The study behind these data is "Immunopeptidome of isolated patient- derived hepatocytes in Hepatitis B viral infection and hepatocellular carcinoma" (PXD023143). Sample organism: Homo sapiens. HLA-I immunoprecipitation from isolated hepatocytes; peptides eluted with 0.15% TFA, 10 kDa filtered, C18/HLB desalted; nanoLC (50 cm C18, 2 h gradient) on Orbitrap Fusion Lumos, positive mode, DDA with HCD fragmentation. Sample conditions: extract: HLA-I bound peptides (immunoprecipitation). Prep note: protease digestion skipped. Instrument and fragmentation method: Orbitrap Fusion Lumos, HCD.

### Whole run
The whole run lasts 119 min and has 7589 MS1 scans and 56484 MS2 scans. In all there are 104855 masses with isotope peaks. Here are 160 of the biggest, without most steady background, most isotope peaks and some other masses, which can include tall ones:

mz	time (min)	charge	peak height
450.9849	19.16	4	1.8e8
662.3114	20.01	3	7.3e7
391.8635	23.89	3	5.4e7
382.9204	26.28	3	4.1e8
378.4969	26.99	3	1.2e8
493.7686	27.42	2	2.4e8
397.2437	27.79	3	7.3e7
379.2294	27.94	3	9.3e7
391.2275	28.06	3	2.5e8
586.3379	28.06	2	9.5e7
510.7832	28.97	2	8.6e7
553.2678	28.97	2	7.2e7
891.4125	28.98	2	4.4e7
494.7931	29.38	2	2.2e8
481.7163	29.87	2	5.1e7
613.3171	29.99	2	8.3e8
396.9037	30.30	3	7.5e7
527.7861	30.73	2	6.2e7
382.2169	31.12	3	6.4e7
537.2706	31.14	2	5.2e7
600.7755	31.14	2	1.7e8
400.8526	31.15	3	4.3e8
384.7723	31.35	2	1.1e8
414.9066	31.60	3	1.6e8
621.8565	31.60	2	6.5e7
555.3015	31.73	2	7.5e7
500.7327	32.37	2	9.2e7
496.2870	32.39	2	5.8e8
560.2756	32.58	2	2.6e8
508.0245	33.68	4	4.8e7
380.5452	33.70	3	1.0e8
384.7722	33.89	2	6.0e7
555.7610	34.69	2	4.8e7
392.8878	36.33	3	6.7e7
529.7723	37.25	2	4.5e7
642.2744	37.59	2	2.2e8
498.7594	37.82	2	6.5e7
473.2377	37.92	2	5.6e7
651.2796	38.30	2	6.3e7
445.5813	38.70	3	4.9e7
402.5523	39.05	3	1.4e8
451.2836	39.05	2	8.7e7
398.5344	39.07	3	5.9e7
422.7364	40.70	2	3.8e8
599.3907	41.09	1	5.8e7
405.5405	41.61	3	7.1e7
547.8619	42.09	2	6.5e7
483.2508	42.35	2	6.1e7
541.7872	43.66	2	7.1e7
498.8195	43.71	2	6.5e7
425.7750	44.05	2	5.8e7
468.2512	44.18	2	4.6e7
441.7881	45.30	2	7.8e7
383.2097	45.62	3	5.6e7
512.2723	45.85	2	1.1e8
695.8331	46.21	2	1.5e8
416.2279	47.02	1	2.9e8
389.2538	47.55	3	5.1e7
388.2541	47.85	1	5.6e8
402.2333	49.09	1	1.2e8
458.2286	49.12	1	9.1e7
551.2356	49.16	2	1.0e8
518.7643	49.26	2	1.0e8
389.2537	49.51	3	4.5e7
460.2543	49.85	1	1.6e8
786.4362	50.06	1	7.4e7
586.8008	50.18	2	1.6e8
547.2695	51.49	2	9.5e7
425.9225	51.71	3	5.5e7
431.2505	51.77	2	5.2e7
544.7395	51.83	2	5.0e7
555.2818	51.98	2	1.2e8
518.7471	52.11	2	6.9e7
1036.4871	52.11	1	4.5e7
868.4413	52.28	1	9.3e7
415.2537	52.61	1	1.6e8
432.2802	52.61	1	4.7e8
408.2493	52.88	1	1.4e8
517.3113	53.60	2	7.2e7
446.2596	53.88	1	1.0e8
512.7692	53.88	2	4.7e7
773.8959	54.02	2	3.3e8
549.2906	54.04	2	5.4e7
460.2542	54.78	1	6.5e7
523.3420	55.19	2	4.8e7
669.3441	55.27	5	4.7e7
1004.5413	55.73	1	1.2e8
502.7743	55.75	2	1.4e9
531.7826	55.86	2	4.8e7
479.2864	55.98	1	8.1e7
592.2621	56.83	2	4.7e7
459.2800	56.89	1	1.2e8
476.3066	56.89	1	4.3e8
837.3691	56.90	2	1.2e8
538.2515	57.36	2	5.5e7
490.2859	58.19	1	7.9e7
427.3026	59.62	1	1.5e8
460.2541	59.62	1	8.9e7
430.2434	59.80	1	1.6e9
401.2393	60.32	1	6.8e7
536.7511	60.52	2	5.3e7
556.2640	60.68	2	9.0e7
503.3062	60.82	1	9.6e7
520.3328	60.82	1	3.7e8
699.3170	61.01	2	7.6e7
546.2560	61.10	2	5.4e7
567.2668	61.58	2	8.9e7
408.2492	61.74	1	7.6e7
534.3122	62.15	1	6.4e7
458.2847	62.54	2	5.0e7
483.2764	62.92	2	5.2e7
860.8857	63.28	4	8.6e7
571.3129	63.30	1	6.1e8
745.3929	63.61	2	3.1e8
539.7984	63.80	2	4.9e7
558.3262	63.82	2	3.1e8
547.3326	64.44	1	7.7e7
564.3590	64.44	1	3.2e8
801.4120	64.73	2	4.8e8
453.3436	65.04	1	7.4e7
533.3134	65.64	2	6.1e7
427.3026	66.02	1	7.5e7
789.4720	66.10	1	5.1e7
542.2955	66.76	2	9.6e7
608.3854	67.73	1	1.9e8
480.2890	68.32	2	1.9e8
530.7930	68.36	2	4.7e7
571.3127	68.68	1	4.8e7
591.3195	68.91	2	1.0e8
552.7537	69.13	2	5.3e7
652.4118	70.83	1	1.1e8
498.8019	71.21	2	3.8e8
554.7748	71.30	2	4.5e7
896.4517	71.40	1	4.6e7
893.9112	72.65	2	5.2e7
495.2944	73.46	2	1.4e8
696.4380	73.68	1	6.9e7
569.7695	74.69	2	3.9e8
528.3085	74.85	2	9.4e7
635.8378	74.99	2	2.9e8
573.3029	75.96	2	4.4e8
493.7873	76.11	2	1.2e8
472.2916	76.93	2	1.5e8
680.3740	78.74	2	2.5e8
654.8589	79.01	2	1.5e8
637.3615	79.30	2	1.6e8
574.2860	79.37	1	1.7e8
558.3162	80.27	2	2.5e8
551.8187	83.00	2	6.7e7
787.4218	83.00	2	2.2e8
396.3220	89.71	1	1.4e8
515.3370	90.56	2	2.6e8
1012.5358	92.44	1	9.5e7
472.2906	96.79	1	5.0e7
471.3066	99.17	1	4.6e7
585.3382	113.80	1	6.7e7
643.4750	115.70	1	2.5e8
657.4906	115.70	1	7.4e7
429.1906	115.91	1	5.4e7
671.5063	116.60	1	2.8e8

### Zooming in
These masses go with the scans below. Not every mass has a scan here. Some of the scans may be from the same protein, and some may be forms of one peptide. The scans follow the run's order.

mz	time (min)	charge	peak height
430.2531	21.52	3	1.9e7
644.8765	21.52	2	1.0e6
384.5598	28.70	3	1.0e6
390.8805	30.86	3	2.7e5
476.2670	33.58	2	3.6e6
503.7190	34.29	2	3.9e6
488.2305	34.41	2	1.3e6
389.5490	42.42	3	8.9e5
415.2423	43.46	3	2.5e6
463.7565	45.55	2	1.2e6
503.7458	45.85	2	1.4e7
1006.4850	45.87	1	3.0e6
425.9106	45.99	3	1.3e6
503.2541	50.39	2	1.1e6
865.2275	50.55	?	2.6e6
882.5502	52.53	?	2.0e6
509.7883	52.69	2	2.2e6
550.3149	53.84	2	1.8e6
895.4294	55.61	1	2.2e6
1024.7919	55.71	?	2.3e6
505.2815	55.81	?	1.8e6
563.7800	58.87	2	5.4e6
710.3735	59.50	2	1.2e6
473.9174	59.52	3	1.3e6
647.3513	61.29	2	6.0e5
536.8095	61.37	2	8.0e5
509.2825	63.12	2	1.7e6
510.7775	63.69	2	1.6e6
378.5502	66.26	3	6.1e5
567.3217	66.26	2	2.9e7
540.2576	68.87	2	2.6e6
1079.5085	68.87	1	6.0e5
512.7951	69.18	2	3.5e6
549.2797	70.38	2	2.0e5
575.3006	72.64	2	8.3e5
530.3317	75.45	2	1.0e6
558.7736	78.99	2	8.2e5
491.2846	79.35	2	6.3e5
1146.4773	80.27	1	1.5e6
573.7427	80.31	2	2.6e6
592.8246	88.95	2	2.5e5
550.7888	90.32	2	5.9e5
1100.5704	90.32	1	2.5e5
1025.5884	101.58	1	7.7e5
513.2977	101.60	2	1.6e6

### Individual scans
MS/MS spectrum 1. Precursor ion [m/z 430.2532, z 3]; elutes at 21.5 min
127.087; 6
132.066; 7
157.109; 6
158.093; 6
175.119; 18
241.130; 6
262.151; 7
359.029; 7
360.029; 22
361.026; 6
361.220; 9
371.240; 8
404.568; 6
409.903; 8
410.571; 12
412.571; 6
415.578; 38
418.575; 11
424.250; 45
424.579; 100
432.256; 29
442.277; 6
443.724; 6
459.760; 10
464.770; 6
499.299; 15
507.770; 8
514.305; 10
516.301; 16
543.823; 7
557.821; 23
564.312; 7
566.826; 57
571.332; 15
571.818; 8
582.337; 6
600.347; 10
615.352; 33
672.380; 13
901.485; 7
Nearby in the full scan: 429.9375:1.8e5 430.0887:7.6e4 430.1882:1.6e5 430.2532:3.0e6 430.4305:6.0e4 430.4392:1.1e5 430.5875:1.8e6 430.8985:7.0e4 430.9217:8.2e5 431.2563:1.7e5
Best match: RTIAGTTRAVSR
Confidence: 0.99
Runners-up: nothing close
Source protein: Apolipoprotein L3 (APOL3, O95236)
Marked peaks: {"y1-H2O": 157.109, "y1-NH3": 158.093, "y1": 175.119, "b2-NH3": 241.130, "y2": 262.151, "y3": 361.220, "b3": 371.240, "p-H2O+++": 424.250, "p-NH3+++": 424.579, "y4": 432.256, "b4": 442.277, "y9++": 459.760, "b9++": 464.770, "b5": 499.299, "b10++": 514.305, "y10++": 516.301, "b11++": 557.821, "y11++": 566.826, "y5-NH3": 571.332, "b6-H2O": 582.337, "b6": 600.347, "y6-NH3": 672.380, "y9-NH3": 901.485}

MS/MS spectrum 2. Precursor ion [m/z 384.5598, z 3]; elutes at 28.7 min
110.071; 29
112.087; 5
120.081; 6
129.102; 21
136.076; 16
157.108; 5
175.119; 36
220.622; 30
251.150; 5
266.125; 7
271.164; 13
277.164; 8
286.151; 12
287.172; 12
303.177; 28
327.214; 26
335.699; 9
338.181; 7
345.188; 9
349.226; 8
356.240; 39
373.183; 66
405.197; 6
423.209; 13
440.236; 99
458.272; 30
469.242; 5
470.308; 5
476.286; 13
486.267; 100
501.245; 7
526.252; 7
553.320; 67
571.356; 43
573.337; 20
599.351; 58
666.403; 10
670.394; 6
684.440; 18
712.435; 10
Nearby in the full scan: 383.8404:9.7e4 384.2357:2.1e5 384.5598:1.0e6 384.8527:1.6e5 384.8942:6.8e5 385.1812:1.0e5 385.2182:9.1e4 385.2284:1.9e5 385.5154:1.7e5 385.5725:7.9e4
Best match: RSELIIHQR
Confidence: 0.99
Runners-up: nothing close
Source protein: Zinc finger protein 585A (ZNF585A, Q6P3V2) (or a close relative)
Marked peaks: {"immonium H": 110.071, "immonium R-NH3": 112.087, "y1-H2O": 157.108, "y1": 175.119, "y3++": 220.622, "int IH": 251.150, "int HQ": 266.125, "y4++": 277.164, "y2-NH3": 286.151, "y2": 303.177, "a3": 345.188, "b3": 373.183, "y3-NH3": 423.209, "y3": 440.236, "a4": 458.272, "b4-NH3": 469.242, "b4": 486.267, "y4": 553.320, "a5": 571.356, "b5": 599.351, "y5": 666.403, "a6": 684.440, "b6": 712.435}

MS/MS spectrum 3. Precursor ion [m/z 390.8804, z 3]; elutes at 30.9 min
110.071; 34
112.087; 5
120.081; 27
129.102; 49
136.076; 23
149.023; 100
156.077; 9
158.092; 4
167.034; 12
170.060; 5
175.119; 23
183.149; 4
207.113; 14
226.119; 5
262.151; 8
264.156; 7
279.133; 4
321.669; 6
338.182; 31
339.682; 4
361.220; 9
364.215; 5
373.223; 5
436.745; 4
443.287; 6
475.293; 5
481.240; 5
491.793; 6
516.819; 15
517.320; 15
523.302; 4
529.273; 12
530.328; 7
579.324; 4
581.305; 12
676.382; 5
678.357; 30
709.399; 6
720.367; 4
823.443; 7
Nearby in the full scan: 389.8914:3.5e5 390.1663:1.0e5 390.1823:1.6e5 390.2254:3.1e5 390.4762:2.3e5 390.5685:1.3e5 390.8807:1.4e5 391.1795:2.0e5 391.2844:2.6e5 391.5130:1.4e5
Best match: ISFNKKDYR
Confidence: 0.99
Runners-up: nothing close
Source protein: RNA polymerase-associated protein CTR9 homolog (CTR9, Q6PD62)
Marked peaks: {"immonium R-NH3": 112.087, "immonium F": 120.081, "immonium Y": 136.076, "y1-NH3": 158.092, "y1": 175.119, "y2": 338.182, "y8++": 529.273, "y4": 581.305, "y5": 709.399, "y6": 823.443}

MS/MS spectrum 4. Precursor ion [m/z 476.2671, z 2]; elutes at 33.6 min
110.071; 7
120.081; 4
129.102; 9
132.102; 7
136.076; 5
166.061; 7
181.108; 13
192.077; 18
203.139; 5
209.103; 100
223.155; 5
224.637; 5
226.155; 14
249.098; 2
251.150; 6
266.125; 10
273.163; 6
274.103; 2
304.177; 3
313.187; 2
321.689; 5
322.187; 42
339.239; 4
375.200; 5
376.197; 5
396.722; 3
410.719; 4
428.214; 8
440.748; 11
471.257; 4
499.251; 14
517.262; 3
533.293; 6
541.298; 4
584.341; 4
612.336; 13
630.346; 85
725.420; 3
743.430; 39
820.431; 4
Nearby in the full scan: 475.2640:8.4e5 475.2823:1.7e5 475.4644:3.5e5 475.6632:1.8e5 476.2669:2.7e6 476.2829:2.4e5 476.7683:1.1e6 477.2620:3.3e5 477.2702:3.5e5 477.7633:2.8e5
Best match: AHIPKSDAL
Confidence: 0.99
Runners-up: nothing close
Source protein: Nuclear factor erythroid 2-related factor 2 (NFE2L2, Q16236)
Marked peaks: {"immonium H": 110.071, "y1": 132.102, "a2": 181.108, "y2": 203.139, "b2": 209.103, "int HI-CO": 223.155, "int PK": 226.155, "int HI": 251.150, "int SDA": 274.103, "b3-H2O": 304.177, "int PKS": 313.187, "b3": 322.187, "int IPK": 339.239, "b7++": 375.200, "b8++": 410.719, "int PKSD": 428.214, "y8++": 440.748, "int PKSDA": 499.251, "y5": 533.293, "y6-H2O": 612.336, "y6": 630.346, "y7-H2O": 725.420, "y7": 743.430, "b8": 820.431}

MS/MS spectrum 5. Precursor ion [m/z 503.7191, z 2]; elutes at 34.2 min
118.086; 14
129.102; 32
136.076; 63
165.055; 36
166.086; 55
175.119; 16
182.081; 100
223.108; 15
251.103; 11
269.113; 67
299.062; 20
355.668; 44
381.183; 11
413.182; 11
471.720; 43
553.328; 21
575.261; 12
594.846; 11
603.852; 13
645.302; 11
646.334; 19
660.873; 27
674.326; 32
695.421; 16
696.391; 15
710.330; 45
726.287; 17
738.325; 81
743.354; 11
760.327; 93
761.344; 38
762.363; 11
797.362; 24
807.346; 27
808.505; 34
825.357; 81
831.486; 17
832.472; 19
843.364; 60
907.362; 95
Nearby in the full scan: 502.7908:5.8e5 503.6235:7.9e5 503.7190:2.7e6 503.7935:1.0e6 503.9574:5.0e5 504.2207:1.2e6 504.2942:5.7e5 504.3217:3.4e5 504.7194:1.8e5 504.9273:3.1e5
Best match: VM(ox)DRGYSY
Confidence: 0.99
Runners-up: nothing close
Source protein: Proteasome subunit beta type-5 (PSMB5, P28074)
Marked peaks: {"immonium Y": 136.076, "y1": 182.081, "y2-H2O": 251.103, "y2": 269.113, "b7++": 413.182, "p-CH4SO++": 471.720, "b5": 575.261, "y5": 645.302, "b6-CH4SO": 674.326, "a6": 710.330, "b6": 738.325, "y6": 760.327, "a7": 797.362, "b7-H2O": 807.346, "b7": 825.357, "y7-CH4SO": 843.364, "y7": 907.362}

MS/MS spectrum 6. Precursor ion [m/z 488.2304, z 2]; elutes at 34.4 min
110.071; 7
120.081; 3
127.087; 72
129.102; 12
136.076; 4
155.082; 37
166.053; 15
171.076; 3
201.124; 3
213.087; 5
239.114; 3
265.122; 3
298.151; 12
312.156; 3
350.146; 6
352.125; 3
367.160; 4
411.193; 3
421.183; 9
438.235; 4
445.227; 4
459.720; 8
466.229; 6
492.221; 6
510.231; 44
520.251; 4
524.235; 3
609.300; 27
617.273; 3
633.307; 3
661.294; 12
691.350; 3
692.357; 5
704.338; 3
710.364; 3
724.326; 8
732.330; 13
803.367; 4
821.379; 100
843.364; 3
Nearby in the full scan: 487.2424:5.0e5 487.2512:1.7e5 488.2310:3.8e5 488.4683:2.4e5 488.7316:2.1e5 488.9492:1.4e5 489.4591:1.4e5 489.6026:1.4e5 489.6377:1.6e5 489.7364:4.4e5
Best match: GPPDVPDHAA
Confidence: 0.99
Runners-up: nothing close
Source protein: Inter-alpha-trypsin inhibitor heavy chain H4 (ITIH4, Q14624)
Marked peaks: {"immonium H": 110.071, "a2": 127.087, "b2": 155.082, "int PD": 213.087, "y3": 298.151, "int PDV": 312.156, "int PDH": 350.146, "b4": 367.160, "y8++": 411.193, "int PDHA": 421.183, "a5": 438.235, "y9++": 459.720, "b5": 466.229, "y5-H2O": 492.221, "y5": 510.231, "int PDVPD": 524.235, "y6": 609.300, "int PDVPDH": 661.294, "y7": 724.326, "y8-H2O": 803.367, "y8": 821.379}

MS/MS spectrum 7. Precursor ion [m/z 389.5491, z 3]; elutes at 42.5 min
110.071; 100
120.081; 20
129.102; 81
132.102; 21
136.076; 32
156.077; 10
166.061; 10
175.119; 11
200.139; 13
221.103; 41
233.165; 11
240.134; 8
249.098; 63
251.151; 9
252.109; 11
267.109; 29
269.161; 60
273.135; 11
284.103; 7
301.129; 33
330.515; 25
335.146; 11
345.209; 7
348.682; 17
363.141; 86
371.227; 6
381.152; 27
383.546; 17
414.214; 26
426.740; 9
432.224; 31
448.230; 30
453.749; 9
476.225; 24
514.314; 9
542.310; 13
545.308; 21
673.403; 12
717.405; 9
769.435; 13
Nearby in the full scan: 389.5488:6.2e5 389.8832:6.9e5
Best match: EHNIKIYHL
Confidence: 0.99
Runners-up: nothing close
Source protein: Septin-2 (SEPTIN2, Q15019)
Marked peaks: {"immonium H": 110.071, "y1": 132.102, "immonium Y": 136.076, "b2-H2O": 249.098, "y2-H2O": 251.151, "int HN": 252.109, "b2": 267.109, "y2": 269.161, "int YH-CO": 273.135, "int YH": 301.129, "b3-H2O": 363.141, "b3": 381.152, "p-H2O+++": 383.546, "y3-H2O": 414.214, "y3": 432.224, "b4-H2O": 476.225, "int KIYH": 542.310, "y4": 545.308, "y5": 673.403, "b6-H2O": 717.405}

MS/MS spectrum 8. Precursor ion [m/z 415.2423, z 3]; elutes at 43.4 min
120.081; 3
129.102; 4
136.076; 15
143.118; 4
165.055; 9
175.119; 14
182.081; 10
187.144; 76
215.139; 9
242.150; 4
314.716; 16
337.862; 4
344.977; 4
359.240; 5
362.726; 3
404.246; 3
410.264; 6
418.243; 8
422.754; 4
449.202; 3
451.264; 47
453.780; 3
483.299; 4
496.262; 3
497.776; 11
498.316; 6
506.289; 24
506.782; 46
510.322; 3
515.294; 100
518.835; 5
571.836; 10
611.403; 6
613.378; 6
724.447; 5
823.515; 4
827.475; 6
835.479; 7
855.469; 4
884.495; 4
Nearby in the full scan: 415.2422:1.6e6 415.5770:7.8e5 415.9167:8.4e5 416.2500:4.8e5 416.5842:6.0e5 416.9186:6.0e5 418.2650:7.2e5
Best match: QTIGSEIRAIR
Confidence: 0.98
Runners-up: nothing close
Source protein: Apolipoprotein L3 (APOL3, O95236)
Marked peaks: {"y1": 175.119, "y5++": 314.716, "y3": 359.240, "y7++": 422.754, "y8++": 451.264, "y4-NH3": 498.316, "y5-NH3": 611.403, "y7-NH3": 827.475, "y8-NH3": 884.495}

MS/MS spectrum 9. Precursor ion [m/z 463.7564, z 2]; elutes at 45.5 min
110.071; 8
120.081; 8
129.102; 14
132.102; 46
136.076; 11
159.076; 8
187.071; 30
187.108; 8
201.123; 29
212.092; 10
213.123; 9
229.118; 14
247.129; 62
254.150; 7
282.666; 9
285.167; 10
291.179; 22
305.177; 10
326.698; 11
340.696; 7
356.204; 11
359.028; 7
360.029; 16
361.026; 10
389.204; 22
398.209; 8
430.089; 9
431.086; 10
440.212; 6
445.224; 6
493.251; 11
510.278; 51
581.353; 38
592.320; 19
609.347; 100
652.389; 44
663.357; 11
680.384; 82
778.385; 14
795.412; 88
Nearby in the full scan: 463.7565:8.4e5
Best match: QRAPGVADL
Confidence: 0.99
Runners-up: nothing close
Source protein: Peroxisomal targeting signal 1 receptor (PEX5, P50542)
Marked peaks: {"y1": 132.102, "int AD-CO": 159.076, "int AD": 187.071, "y2-H2O": 229.118, "y2": 247.129, "int PGV": 254.150, "b2": 285.167, "b6++": 305.177, "b7++": 340.696, "b3": 356.204, "b8-H2O++": 389.204, "b8++": 398.209, "int PGVAD": 440.212, "b5-NH3": 493.251, "b5": 510.278, "a6": 581.353, "b6-NH3": 592.320, "b6": 609.347, "a7": 652.389, "b7-NH3": 663.357, "b7": 680.384, "b8-NH3": 778.385, "b8": 795.412}

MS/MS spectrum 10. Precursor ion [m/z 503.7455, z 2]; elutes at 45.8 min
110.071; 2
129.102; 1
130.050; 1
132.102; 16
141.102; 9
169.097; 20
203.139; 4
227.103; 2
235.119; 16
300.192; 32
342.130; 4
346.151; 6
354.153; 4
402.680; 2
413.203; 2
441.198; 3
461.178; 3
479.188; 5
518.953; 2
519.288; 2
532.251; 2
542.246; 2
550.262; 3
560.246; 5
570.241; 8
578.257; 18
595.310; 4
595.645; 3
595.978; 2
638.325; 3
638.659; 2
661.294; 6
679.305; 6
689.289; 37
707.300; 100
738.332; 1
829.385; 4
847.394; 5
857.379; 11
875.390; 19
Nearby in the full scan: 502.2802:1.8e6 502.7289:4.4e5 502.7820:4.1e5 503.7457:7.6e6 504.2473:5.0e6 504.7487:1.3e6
Best match: HPEDVEPAL
Confidence: 0.99
Runners-up: nothing close
Source protein: Aldo-keto reductase family 1 member A1 (AKR1A1, P14550)
Marked peaks: {"immonium H": 110.071, "y1": 132.102, "int PA-CO": 141.102, "int PA": 169.097, "y2": 203.139, "int PE": 227.103, "b2": 235.119, "y3": 300.192, "int PED": 342.130, "b3-H2O": 346.151, "b6++": 354.153, "b7++": 402.680, "int PEDV": 441.198, "b4-H2O": 461.178, "b4": 479.188, "a5": 550.262, "b5-H2O": 560.246, "int PEDVE": 570.241, "b5": 578.257, "a6": 679.305, "b6-H2O": 689.289, "b6": 707.300, "a8": 847.394, "b8-H2O": 857.379, "b8": 875.390}

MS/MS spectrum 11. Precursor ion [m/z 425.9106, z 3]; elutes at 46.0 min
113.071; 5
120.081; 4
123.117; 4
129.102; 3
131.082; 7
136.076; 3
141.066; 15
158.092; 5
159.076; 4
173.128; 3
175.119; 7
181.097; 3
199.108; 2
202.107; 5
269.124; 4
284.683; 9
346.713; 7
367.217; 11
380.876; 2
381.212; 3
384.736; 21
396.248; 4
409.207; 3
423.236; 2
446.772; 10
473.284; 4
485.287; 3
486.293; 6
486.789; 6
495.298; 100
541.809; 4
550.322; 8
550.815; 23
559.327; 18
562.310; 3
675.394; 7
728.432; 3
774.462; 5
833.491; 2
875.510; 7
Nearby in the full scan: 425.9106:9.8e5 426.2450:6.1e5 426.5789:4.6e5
Best match: GTQPTVLRTFR
Confidence: 0.99
Runners-up: nothing close
Source protein: DNA damage-binding protein 1 (DDB1, Q16531)
Marked peaks: {"immonium F": 120.081, "a2": 131.082, "b2-H2O": 141.066, "y1-NH3": 158.092, "b2": 159.076, "y1": 175.119, "int PT-H2O": 181.097, "int PT": 199.108, "b3-H2O": 269.124, "y5++": 346.713, "y6++": 396.248, "y3": 423.236, "y7++": 446.772, "y8-H2O++": 486.293, "y8-NH3++": 486.789, "y8++": 495.298, "y9-H2O++": 550.322, "y9-NH3++": 550.815, "y9++": 559.327, "y4-NH3": 562.310, "y5-NH3": 675.394, "y6-NH3": 774.462, "y7-NH3": 875.510}

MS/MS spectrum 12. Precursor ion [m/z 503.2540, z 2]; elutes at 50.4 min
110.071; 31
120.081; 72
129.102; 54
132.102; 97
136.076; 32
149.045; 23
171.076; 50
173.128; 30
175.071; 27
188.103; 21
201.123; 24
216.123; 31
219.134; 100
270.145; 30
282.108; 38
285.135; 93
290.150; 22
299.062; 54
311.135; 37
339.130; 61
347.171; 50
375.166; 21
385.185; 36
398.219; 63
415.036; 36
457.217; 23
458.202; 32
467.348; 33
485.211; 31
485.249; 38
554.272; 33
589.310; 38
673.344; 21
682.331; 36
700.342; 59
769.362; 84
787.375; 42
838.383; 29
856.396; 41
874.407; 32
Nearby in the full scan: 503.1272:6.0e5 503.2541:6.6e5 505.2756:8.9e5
Best match: FHLSSQSSL
Confidence: 0.99
Runners-up: nothing close
Source protein: Ski-like protein (SKIL, P12757)
Marked peaks: {"immonium H": 110.071, "immonium F": 120.081, "y1": 132.102, "int SS": 175.071, "y2-H2O": 201.123, "y2": 219.134, "b2": 285.135, "b7-H2O++": 385.185, "b3": 398.219, "b4": 485.249, "b5-H2O": 554.272, "b6-H2O": 682.331, "b6": 700.342, "b7-H2O": 769.362, "b7": 787.375, "b8-H2O": 856.396, "b8": 874.407}

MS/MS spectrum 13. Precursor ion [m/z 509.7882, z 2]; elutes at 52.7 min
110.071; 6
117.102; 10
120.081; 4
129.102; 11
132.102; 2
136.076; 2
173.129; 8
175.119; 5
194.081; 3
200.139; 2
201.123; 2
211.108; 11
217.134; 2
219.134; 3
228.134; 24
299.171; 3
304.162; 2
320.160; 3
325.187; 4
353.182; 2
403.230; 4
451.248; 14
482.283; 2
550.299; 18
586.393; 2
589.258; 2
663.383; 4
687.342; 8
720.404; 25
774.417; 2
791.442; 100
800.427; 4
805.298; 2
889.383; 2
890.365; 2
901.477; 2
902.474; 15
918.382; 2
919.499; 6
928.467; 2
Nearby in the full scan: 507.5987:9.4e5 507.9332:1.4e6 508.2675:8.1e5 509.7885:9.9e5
Best match: VQAGIFVER
Confidence: 0.99
Runners-up: nothing close
Source protein: Dual specificity calcium/calmodulin-dependent 3',5'-cyclic nucleotide phosphodiesterase 1B (PDE1B, Q01064) (or a close relative)
Marked peaks: {"immonium F": 120.081, "y1": 175.119, "a2": 200.139, "b2-NH3": 211.108, "b2": 228.134, "b3": 299.171, "y2": 304.162, "y3": 403.230, "y8-H2O++": 451.248, "y4": 550.299, "y5": 663.383, "y6": 720.404, "y7-NH3": 774.417, "y7": 791.442, "y8-NH3": 902.474, "y8": 919.499}

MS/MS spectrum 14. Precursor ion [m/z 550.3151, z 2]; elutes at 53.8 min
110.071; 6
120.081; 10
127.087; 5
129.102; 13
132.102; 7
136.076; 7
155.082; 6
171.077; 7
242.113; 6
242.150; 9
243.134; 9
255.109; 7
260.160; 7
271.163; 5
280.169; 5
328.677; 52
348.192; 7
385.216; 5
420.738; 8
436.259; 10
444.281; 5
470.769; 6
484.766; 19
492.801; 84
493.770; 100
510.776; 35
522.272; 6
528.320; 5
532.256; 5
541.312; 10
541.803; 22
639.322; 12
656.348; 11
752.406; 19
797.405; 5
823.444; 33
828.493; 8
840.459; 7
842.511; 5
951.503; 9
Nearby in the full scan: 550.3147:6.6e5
Best match: DRIRDLAQL
Confidence: 0.99
Runners-up: nothing close
Source protein: Signal transducer and activator of transcription 6 (STAT6, P42226)
Marked peaks: {"y1": 132.102, "y2-H2O": 242.150, "y2-NH3": 243.134, "b2-NH3": 255.109, "y2": 260.160, "b4++": 271.163, "b5++": 328.677, "b3": 385.216, "b7++": 420.738, "y4": 444.281, "b8++": 484.766, "y8++": 492.801, "p-NH3++": 541.803, "b5-NH3": 639.322, "b5": 656.348, "b6-NH3": 752.406, "b7-NH3": 823.444, "y7": 828.493, "b8-NH3": 951.503}

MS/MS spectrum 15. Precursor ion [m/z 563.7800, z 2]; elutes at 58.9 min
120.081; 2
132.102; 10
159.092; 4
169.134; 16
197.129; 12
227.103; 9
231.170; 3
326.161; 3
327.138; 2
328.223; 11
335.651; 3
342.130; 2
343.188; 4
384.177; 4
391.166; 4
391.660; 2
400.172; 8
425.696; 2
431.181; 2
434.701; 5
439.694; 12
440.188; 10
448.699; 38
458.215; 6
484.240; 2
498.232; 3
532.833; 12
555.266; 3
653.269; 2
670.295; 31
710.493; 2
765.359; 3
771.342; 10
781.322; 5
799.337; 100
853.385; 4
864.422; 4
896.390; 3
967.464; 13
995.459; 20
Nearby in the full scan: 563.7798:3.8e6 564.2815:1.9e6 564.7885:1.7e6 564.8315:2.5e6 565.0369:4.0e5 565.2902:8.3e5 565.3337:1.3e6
Best match: WRDPDEPVL
Confidence: 0.99
Runners-up: nothing close
Source protein: Aldo-keto reductase family 1 member A1 (AKR1A1, P14550)
Marked peaks: {"y1": 132.102, "immonium W": 159.092, "int PV-CO": 169.134, "int PV": 197.129, "int EP": 227.103, "y2": 231.170, "b2-NH3": 326.161, "b5-NH3++": 327.138, "y3": 328.223, "b5++": 335.651, "int PDE": 342.130, "b2": 343.188, "b6-H2O++": 391.166, "b6-NH3++": 391.660, "b6++": 400.172, "b7-H2O++": 439.694, "b7-NH3++": 440.188, "b7++": 448.699, "b3": 458.215, "b8++": 498.232, "b4": 555.266, "b5-NH3": 653.269, "b5": 670.295, "a6": 771.342, "b6-H2O": 781.322, "b6": 799.337, "b7": 896.390, "a8": 967.464, "b8": 995.459}

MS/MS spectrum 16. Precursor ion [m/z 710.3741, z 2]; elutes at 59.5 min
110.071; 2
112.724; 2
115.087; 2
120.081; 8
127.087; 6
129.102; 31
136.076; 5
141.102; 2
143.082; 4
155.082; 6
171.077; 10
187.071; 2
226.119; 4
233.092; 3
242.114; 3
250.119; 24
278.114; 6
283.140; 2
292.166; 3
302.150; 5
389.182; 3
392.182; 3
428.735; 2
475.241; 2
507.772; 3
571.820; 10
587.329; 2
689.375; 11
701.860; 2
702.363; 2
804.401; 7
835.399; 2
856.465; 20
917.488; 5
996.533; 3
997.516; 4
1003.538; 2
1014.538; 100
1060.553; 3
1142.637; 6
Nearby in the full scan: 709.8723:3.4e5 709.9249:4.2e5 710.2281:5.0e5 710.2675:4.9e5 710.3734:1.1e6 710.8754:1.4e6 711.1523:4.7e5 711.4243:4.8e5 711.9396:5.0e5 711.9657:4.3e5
Best match: NYKPLDTIWNR
Confidence: 0.99
Runners-up: nothing close
Source protein: Nicotinamide riboside kinase 1 (NMRK1, Q9NWW6)
Marked peaks: {"immonium Y": 136.076, "a2": 250.119, "b2": 278.114, "int YK": 292.166, "b3-NH3": 389.182, "y3": 475.241, "y8++": 507.772, "y9++": 571.820, "y5": 689.375, "p-NH3++": 701.860, "p-NH3++ isotope": 702.363, "y6": 804.401, "y7": 917.488, "y8-H2O": 996.533, "y8-NH3": 997.516, "y8": 1014.538, "y9": 1142.637}

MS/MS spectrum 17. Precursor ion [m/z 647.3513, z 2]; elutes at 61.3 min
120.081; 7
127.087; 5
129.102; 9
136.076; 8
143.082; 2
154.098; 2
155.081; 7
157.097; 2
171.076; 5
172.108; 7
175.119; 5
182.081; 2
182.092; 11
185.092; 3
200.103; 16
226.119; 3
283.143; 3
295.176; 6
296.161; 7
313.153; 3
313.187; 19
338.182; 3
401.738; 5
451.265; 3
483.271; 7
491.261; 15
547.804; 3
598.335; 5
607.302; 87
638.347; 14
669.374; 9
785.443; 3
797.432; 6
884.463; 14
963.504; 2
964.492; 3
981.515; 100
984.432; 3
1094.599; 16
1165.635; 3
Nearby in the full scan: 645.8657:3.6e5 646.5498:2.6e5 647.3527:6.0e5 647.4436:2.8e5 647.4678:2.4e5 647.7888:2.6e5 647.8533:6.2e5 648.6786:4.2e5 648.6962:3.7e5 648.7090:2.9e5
Best match: QALPSQAFIYR
Confidence: 0.99
Runners-up: nothing close
Source protein: Constitutive coactivator of peroxisome proliferator-activated receptor gamma (FAM120B, Q96EK7)
Marked peaks: {"immonium F": 120.081, "immonium Y": 136.076, "int PS-CO": 157.097, "a2": 172.108, "y1": 175.119, "b2-H2O": 182.092, "int PS": 185.092, "b2": 200.103, "b3-H2O": 295.176, "b3-NH3": 296.161, "int PSQ": 313.153, "b3": 313.187, "y2": 338.182, "y3": 451.265, "y8++": 491.261, "y9++": 547.804, "y4": 598.335, "p-H2O++": 638.347, "y5": 669.374, "y6": 797.432, "y7": 884.463, "y8-H2O": 963.504, "y8-NH3": 964.492, "y8": 981.515, "y9": 1094.599, "y10": 1165.635}

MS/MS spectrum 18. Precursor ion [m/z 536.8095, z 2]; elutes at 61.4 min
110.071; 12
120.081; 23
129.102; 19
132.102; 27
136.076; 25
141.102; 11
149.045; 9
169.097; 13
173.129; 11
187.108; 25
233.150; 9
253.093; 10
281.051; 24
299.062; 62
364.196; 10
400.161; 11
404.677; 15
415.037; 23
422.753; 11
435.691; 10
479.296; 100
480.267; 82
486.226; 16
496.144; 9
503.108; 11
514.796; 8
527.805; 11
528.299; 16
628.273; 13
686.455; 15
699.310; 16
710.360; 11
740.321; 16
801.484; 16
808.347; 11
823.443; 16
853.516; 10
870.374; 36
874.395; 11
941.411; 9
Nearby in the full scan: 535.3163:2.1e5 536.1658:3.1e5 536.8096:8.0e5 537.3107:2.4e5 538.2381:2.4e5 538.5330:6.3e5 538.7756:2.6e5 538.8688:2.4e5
Best match: DRDALRLTL
Confidence: 0.99
Runners-up: nothing close
Source protein: Dipeptidase 2 (DPEP2, Q9H4A9)
Marked peaks: {"y1": 132.102, "y2": 233.150, "b6++": 364.196, "y8++": 479.296, "p-H2O++": 527.805, "p-NH3++": 528.299, "y6": 686.455, "b6-NH3": 710.360, "y7": 801.484, "b7-NH3": 823.443}

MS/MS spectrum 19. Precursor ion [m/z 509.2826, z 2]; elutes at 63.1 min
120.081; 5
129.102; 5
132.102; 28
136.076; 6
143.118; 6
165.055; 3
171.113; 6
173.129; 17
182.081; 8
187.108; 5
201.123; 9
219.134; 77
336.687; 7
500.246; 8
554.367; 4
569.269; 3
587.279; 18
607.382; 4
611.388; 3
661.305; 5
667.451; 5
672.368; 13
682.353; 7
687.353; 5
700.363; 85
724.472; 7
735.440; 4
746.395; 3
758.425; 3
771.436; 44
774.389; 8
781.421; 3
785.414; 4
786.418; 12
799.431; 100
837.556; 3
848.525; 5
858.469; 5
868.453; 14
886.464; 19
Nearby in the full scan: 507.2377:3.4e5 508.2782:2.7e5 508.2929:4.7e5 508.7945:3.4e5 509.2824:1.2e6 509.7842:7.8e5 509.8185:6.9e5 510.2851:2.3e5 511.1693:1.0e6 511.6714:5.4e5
Best match: ERVDSLVSL
Confidence: 0.90
Runners-up: nothing close
Marked peaks: {"y1": 132.102, "int VS": 187.108, "y2-H2O": 201.123, "y2": 219.134, "b4": 500.246, "b5-H2O": 569.269, "b5": 587.279, "a6": 672.368, "b6-H2O": 682.353, "b6": 700.363, "a7": 771.436, "b7-H2O": 781.421, "b7": 799.431, "a8": 858.469, "b8-H2O": 868.453, "b8": 886.464}

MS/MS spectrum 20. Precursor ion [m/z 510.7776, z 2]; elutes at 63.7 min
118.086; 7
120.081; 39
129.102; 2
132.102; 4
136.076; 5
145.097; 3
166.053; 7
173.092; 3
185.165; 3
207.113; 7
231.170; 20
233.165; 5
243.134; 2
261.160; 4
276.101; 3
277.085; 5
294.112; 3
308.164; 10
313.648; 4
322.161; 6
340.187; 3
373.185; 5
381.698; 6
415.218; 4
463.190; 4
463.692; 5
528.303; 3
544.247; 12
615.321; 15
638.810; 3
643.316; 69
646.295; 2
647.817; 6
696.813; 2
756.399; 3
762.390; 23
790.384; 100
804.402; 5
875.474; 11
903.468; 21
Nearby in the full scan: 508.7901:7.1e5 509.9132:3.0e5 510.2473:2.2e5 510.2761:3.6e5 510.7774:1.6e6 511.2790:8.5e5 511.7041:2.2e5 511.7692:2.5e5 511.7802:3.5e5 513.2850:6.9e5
Best match: TRDGNVFLV
Confidence: 0.99
Runners-up: nothing close
Source protein: Nuclear factor erythroid 2-related factor 2 (NFE2L2, Q16236)
Marked peaks: {"y1": 118.086, "immonium F": 120.081, "y2": 231.170, "int FL-CO": 233.165, "int FL": 261.160, "b6-NH3++": 313.648, "b6++": 322.161, "b3": 373.185, "b5": 544.247, "a6": 615.321, "b6": 643.316, "a7": 762.390, "b7": 790.384, "a8": 875.474, "b8": 903.468}

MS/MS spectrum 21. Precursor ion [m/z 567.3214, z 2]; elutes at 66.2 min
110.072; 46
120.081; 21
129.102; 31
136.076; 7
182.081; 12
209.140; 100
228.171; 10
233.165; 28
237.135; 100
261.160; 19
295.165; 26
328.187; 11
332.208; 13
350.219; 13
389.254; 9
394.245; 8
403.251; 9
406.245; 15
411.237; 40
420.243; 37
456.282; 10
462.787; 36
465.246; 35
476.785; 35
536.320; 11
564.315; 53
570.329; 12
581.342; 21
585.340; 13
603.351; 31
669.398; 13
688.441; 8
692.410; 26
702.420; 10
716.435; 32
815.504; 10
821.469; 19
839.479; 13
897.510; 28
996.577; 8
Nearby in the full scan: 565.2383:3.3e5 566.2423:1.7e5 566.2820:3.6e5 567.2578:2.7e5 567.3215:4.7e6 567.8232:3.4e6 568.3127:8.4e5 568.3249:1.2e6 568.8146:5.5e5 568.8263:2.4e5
Best match: HVIDVKFLY
Confidence: 0.99
Runners-up: nothing close
Source protein: DNA damage-binding protein 1 (DDB1, Q16531)
Marked peaks: {"immonium H": 110.072, "immonium F": 120.081, "immonium Y": 136.076, "y1": 182.081, "a2": 209.140, "int VK": 228.171, "int FL-CO": 233.165, "b2": 237.135, "int FL": 261.160, "y2": 295.165, "int VID": 328.187, "b3-H2O": 332.208, "b3": 350.219, "int KFL": 389.254, "b7-H2O++": 411.237, "b7++": 420.243, "int IDVK": 456.282, "b4": 465.246, "b8++": 476.785, "a5": 536.320, "b5": 564.315, "y4": 570.329, "y5": 669.398, "b6": 692.410, "b7-H2O": 821.469, "b7": 839.479, "y7": 897.510, "y8": 996.577}

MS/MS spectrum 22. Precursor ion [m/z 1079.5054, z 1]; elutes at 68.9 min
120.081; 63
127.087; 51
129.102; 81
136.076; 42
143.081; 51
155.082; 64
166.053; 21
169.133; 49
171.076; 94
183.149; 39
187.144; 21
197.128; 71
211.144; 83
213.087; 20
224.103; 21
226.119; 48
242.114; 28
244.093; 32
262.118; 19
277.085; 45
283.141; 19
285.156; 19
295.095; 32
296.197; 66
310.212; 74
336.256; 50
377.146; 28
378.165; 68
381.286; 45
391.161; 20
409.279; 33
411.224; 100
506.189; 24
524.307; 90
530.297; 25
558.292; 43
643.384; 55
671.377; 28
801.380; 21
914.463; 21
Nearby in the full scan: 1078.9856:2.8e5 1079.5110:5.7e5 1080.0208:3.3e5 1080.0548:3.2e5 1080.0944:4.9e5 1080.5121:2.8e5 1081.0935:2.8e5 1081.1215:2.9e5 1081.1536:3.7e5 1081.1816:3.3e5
Best match: LPVVDFNEM(ox)
Confidence: 0.99
Runners-up: nothing close
Source protein: Nuclear factor erythroid 2-related factor 2 (NFE2L2, Q16236)
Marked peaks: {"immonium F": 120.081, "y1": 166.053, "a2": 183.149, "b2": 211.144, "y2-H2O": 277.085, "y2": 295.095, "int PVV": 296.197, "b3": 310.212, "int DFN": 377.146, "a4": 381.286, "int FNE": 391.161, "b4": 409.279, "int PVVD": 411.224, "int DFNE": 506.189, "b5": 524.307, "int PVVDF": 558.292, "a6": 643.384, "b6": 671.377, "b8": 914.463}

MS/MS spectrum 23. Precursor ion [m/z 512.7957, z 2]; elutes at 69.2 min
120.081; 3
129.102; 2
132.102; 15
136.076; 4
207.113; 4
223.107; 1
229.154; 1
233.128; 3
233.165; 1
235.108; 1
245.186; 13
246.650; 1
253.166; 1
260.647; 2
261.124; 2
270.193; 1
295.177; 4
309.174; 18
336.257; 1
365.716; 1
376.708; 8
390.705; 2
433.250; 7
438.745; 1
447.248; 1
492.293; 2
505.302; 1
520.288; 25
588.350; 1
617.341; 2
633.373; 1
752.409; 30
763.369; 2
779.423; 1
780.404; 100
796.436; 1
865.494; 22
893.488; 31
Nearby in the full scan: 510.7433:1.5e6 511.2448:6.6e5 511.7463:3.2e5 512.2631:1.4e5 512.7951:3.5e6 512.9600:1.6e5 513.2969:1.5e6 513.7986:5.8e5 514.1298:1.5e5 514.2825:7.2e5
Best match: IRSYPYLL
Confidence: 0.98
Runners-up: nothing close
Source protein: Leukocyte immunoglobulin-like receptor subfamily B member 5 (LILRB5, O75023)
Marked peaks: {"y1": 132.102, "immonium Y": 136.076, "int YP-CO": 233.128, "y2": 245.186, "b2-NH3": 253.166, "b4++": 260.647, "int YP": 261.124, "b2": 270.193, "b5++": 309.174, "b6++": 390.705, "b7++": 447.248, "a4": 492.293, "y4": 505.302, "b4": 520.288, "b5": 617.341, "a6": 752.409, "b6": 780.404, "a7": 865.494, "b7": 893.488}

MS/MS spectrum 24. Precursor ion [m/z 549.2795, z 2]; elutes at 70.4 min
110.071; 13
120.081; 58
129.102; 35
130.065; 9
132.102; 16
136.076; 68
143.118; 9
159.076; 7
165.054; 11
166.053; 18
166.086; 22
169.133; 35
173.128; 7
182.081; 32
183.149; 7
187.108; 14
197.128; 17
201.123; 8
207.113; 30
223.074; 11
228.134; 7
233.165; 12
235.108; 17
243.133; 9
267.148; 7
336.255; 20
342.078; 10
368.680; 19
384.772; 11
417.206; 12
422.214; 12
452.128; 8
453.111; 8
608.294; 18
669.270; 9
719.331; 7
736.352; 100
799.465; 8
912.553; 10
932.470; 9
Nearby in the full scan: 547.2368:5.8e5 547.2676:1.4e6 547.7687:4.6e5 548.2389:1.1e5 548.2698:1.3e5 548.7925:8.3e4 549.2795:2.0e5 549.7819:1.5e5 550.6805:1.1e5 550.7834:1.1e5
Best match: NAVHWQPVF
Confidence: 0.98
Runners-up: nothing close
Source protein: Elongator complex protein 2 (ELP2, Q6IA86)
Marked peaks: {"immonium H": 110.071, "immonium F": 120.081, "y1": 166.086, "b3-H2O": 267.148, "b6++": 368.680, "b7++": 417.206, "b4": 422.214, "b5": 608.294, "b6-NH3": 719.331, "b6": 736.352, "b8": 932.470}

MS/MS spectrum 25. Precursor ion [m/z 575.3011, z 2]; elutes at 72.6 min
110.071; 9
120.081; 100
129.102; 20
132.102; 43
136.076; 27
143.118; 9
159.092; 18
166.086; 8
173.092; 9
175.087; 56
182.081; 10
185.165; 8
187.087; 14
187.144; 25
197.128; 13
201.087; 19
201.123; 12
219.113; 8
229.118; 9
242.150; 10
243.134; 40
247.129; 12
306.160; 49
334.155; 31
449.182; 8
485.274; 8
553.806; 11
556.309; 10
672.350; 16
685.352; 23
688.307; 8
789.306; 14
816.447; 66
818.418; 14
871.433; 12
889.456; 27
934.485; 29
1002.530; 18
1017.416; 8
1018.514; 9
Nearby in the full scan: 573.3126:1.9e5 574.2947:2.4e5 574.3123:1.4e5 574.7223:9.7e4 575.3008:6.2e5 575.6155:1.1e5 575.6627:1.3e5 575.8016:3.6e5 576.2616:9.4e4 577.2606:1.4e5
Best match: FWDKLQAEL
Confidence: 0.99
Runners-up: nothing close
Source protein: Peroxisomal targeting signal 1 receptor (PEX5, P50542)
Marked peaks: {"immonium F": 120.081, "y1": 132.102, "immonium W": 159.092, "int AE-CO": 173.092, "int AE": 201.087, "int LQ": 242.150, "y2-H2O": 243.134, "a2": 306.160, "b2": 334.155, "b3": 449.182, "int DKLQ": 485.274, "b5-H2O": 672.350, "y7": 816.447, "b6": 818.418, "b7": 889.456, "y8": 1002.530}

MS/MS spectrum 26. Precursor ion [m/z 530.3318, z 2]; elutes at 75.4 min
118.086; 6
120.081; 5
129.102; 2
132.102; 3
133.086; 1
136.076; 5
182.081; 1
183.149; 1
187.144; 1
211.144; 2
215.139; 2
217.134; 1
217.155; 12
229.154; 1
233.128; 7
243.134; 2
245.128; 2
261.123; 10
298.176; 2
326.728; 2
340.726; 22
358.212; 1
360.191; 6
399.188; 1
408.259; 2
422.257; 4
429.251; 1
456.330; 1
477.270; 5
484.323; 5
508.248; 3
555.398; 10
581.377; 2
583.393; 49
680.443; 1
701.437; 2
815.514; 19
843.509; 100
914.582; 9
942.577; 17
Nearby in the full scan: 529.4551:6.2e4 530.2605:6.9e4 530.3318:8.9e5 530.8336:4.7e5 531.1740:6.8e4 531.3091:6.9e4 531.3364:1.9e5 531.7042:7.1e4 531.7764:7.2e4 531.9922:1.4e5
Best match: TRLLVPYVV
Confidence: 0.99
Runners-up: nothing close
Source protein: Hyaluronidase-2 (HYAL2, Q12891)
Marked peaks: {"y1": 118.086, "immonium Y": 136.076, "y2": 217.155, "int PY-CO": 233.128, "int PY": 261.123, "b6++": 340.726, "int VPY": 360.191, "b7++": 422.257, "a4": 456.330, "y4": 477.270, "b4": 484.323, "a5": 555.398, "b5": 583.393, "b6": 680.443, "a7": 815.514, "b7": 843.509, "a8": 914.582, "b8": 942.577}

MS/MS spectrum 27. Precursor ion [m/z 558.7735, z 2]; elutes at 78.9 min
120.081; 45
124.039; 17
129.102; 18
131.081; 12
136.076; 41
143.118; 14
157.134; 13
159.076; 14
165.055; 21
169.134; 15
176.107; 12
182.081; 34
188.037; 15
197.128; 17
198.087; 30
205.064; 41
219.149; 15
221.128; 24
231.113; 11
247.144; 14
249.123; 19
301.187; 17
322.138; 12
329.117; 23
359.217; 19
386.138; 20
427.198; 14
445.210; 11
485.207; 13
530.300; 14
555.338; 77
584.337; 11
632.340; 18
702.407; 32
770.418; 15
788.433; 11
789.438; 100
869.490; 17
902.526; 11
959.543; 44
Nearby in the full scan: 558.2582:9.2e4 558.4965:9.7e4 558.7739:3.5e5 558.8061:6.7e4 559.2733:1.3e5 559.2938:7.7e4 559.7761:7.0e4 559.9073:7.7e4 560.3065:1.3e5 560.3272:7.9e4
Best match: FTLGNVVGM(ox)Y
Confidence: 0.99
Runners-up: nothing close
Source protein: Short transmembrane mitochondrial protein 1 (STMP1, E0CX11)
Marked peaks: {"immonium F": 120.081, "immonium Y": 136.076, "y1": 182.081, "a2": 221.128, "b2-H2O": 231.113, "b2": 249.123, "y3-CH4SO": 322.138, "y2": 329.117, "y3": 386.138, "y4": 485.207, "b6": 632.340, "b8-H2O": 770.418, "b8": 788.433}

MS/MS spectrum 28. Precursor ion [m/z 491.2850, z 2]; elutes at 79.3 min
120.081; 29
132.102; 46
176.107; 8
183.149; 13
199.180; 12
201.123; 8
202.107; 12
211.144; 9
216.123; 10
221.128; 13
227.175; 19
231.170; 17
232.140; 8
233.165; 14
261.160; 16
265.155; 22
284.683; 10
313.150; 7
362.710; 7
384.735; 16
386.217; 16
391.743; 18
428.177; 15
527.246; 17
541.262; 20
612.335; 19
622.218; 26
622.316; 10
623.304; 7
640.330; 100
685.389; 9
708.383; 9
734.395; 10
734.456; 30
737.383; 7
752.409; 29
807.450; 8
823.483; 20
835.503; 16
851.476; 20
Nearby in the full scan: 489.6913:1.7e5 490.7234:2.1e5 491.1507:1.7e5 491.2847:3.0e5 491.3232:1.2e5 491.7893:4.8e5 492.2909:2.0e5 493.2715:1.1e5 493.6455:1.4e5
Best match: LPNTDVPIL
Confidence: 0.95
Runners-up: nothing close
Source protein: Elongator complex protein 2 (ELP2, Q6IA86)
Marked peaks: {"y1": 132.102, "a2": 183.149, "b2": 211.144, "y2-H2O": 227.175, "int PNT": 313.150, "int PNTD": 428.177, "int PNTDV": 527.246, "b5": 541.262, "a6": 612.335, "b6-H2O": 622.316, "b6-NH3": 623.304, "b6": 640.330, "b7": 737.383}

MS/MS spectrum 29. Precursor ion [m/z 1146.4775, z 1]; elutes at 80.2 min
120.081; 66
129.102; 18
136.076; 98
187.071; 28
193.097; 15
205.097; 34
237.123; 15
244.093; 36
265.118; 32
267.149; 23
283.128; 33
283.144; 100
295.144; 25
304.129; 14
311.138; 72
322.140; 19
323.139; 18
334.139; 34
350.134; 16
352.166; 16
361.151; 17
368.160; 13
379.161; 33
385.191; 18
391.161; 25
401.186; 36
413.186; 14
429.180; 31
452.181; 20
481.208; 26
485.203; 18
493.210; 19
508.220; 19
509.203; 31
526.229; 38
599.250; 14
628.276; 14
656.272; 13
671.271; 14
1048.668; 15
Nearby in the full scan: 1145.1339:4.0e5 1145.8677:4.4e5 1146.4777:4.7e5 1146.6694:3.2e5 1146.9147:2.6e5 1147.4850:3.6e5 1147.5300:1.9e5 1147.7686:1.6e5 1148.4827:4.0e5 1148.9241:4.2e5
Best match: YFFGEGYTY
Confidence: 0.90
Runners-up: nothing close
Source protein: RNA demethylase ALKBH5 (ALKBH5, Q6P6C2)
Marked peaks: {"immonium F": 120.081, "immonium Y": 136.076, "int GEG": 244.093, "y2-H2O": 265.118, "y2": 283.128, "a2": 283.144, "int GYT-H2O": 304.129, "b2": 311.138, "int GYT": 322.140, "int FGE": 334.139, "int EGY": 350.134, "int FFG": 352.166, "int FGEG": 391.161, "int FFGE": 481.208, "y4-H2O": 485.203, "y6-H2O": 671.271}

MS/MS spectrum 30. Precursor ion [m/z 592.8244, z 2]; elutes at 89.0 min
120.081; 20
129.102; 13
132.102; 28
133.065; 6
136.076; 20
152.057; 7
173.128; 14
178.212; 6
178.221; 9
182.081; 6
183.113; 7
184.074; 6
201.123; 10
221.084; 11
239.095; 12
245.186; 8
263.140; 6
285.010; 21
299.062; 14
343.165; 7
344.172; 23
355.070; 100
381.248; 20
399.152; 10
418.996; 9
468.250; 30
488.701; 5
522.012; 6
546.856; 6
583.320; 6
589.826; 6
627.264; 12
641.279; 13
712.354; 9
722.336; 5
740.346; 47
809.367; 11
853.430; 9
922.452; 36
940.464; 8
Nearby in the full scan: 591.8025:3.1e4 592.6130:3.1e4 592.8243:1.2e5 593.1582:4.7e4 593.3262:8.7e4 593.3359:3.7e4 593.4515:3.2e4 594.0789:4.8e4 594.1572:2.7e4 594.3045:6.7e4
Best match: LPEGDEVISIL
Confidence: 0.95
Runners-up: nothing close
Source protein: RNA polymerase-associated protein CTR9 homolog (CTR9, Q6PD62)
Marked peaks: {"y1": 132.102, "y2": 245.186, "int PEGD": 399.152, "int PEGDEV": 627.264, "b6": 641.279, "a7": 712.354, "b7-H2O": 722.336, "b7": 740.346, "b8": 853.430, "b9-H2O": 922.452, "b9": 940.464}

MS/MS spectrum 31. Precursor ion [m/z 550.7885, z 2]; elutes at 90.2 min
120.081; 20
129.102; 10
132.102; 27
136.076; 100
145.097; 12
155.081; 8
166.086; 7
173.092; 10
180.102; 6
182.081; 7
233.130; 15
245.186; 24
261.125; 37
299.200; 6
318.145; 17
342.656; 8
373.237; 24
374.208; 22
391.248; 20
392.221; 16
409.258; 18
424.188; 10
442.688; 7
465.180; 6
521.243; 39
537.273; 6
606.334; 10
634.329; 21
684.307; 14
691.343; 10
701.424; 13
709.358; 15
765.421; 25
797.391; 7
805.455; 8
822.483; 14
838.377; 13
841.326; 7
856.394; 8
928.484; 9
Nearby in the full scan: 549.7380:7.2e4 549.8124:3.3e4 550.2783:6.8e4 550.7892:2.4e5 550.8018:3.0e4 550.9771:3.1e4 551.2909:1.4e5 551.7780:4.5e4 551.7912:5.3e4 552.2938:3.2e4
Best match: ATYPYIM(ox)LI
Confidence: 0.99
Runners-up: nothing close
Source protein: Sodium- and chloride-dependent GABA transporter 1 (SLC6A1, P30531)
Marked peaks: {"y1": 132.102, "immonium Y": 136.076, "a2": 145.097, "b2-H2O": 155.081, "b2": 173.092, "int YP-CO": 233.130, "y2": 245.186, "int YP": 261.125, "b3-H2O": 318.145, "y3-H2O": 374.208, "y3": 392.221, "int YPY": 424.188, "int PYIM(ox)": 521.243, "int YPYI": 537.273, "int PYIM(ox)L": 634.329, "b6-H2O": 691.343, "y6-CH4SO": 701.424, "b6": 709.358, "y6": 765.421, "b7-H2O": 838.377, "b7": 856.394, "y7": 928.484}

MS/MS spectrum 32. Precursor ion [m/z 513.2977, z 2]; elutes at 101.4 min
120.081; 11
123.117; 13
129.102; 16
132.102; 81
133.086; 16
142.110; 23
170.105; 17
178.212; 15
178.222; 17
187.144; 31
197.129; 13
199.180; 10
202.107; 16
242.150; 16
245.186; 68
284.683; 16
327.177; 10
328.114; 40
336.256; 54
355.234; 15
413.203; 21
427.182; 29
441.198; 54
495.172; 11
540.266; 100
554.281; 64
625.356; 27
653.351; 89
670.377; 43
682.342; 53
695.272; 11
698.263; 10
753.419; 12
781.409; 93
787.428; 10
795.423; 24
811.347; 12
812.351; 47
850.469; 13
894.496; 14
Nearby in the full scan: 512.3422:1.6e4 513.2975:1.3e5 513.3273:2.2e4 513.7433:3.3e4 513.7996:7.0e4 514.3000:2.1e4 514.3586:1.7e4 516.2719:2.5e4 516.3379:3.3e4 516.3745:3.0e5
Best match: VPDDILQLL
Confidence: 0.99
Runners-up: nothing close
Source protein: Dipeptidase 2 (DPEP2, Q9H4A9) (or a close relative)
Marked peaks: {"y1": 132.102, "b2": 197.129, "y2": 245.186, "int PDD": 328.114, "y3-H2O": 355.234, "b4": 427.182, "int PDDI": 441.198, "b5": 540.266, "int PDDIL": 554.281, "a6": 625.356, "b6": 653.351, "int PDDILQ": 682.342, "a7": 753.419, "b7": 781.409, "b8": 894.496}

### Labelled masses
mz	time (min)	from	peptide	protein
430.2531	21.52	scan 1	RTIAGTTRAVSR	APOL3
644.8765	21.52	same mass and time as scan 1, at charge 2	RTIAGTTRAVSR	APOL3
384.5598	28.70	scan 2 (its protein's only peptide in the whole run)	RSELIIHQR	ZNF585A (or a close relative) (rests on one peptide)
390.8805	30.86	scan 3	ISFNKKDYR	CTR9
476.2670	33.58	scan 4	AHIPKSDAL	NFE2L2
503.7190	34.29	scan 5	VM(ox)DRGYSY	PSMB5
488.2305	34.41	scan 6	GPPDVPDHAA	ITIH4
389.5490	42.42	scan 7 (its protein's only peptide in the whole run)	EHNIKIYHL	SEPTIN2 (rests on one peptide)
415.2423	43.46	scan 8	QTIGSEIRAIR	APOL3
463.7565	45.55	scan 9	QRAPGVADL	PEX5
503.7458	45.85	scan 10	HPEDVEPAL	AKR1A1
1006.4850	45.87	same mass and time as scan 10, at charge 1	HPEDVEPAL	AKR1A1
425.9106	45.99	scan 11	GTQPTVLRTFR	DDB1
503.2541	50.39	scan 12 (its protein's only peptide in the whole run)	FHLSSQSSL	SKIL (rests on one peptide)
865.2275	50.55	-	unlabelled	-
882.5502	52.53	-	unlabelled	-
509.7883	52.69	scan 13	VQAGIFVER	PDE1B (or a close relative)
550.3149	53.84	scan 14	DRIRDLAQL	STAT6
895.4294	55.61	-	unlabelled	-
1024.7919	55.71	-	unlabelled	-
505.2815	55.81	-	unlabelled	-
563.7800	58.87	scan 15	WRDPDEPVL	AKR1A1
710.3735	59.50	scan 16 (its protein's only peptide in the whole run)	NYKPLDTIWNR	NMRK1 (rests on one peptide)
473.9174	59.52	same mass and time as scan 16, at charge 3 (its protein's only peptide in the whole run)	NYKPLDTIWNR	NMRK1 (rests on one peptide)
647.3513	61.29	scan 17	QALPSQAFIYR	FAM120B
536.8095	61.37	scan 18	DRDALRLTL	DPEP2
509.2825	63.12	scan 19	ERVDSLVSL	-
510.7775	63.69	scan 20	TRDGNVFLV	NFE2L2
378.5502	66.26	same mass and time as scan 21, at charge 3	HVIDVKFLY	DDB1
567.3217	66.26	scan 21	HVIDVKFLY	DDB1
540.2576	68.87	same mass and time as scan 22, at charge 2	LPVVDFNEM(ox)	NFE2L2
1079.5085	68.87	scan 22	LPVVDFNEM(ox)	NFE2L2
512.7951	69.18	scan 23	IRSYPYLL	LILRB5
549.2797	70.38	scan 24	NAVHWQPVF	ELP2
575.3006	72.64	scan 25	FWDKLQAEL	PEX5
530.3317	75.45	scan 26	TRLLVPYVV	HYAL2
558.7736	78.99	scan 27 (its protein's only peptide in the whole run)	FTLGNVVGM(ox)Y	STMP1 (rests on one peptide)
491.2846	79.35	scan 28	LPNTDVPIL	ELP2
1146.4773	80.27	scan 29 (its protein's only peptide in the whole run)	YFFGEGYTY	ALKBH5 (rests on one peptide)
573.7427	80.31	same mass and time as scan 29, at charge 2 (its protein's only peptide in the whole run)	YFFGEGYTY	ALKBH5 (rests on one peptide)
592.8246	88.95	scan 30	LPEGDEVISIL	CTR9
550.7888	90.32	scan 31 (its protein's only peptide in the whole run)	ATYPYIM(ox)LI	SLC6A1 (rests on one peptide)
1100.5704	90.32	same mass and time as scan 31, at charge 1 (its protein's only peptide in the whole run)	ATYPYIM(ox)LI	SLC6A1 (rests on one peptide)
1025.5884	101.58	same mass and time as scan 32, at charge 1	VPDDILQLL	DPEP2 (or a close relative)
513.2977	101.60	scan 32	VPDDILQLL	DPEP2 (or a close relative)

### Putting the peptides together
- Scans 1 and 8: 2 peptides of Apolipoprotein L3 (APOL3, O95236). These scans cover residues 289-299 and 324-335 of its 402 residues.
- Scans 3 and 30: 2 peptides of RNA polymerase-associated protein CTR9 homolog (CTR9, Q6PD62). These scans cover residues 24-34 and 172-180 of its 1173 residues.
- Scans 4, 20 and 22: 3 peptides of Nuclear factor erythroid 2-related factor 2 (NFE2L2, Q16236). These scans cover residues 106-114, 476-484 and 586-594 of its 605 residues.
- Scans 9 and 25: 2 peptides of Peroxisomal targeting signal 1 receptor (PEX5, P50542). These scans cover residues 104-112 and 287-295 of its 639 residues.
- Scans 10 and 15: 2 peptides of Aldo-keto reductase family 1 member A1 (AKR1A1, P14550). These scans cover residues 87-95 and 220-228 of its 325 residues.
- Scans 11 and 21: 2 peptides of DNA damage-binding protein 1 (DDB1, Q16531). These scans cover residues 163-171 and 632-642 of its 1140 residues.
- Scans 18 and 32: 2 peptides of Dipeptidase 2 (DPEP2, Q9H4A9). These scans cover residues 142-150 and 295-303 of its 486 residues. 1 of the peptides could also come from a close relative.
- Scans 24 and 28: 2 peptides of Elongator complex protein 2 (ELP2, Q6IA86). These scans cover residues 170-178 and 287-295 of its 826 residues.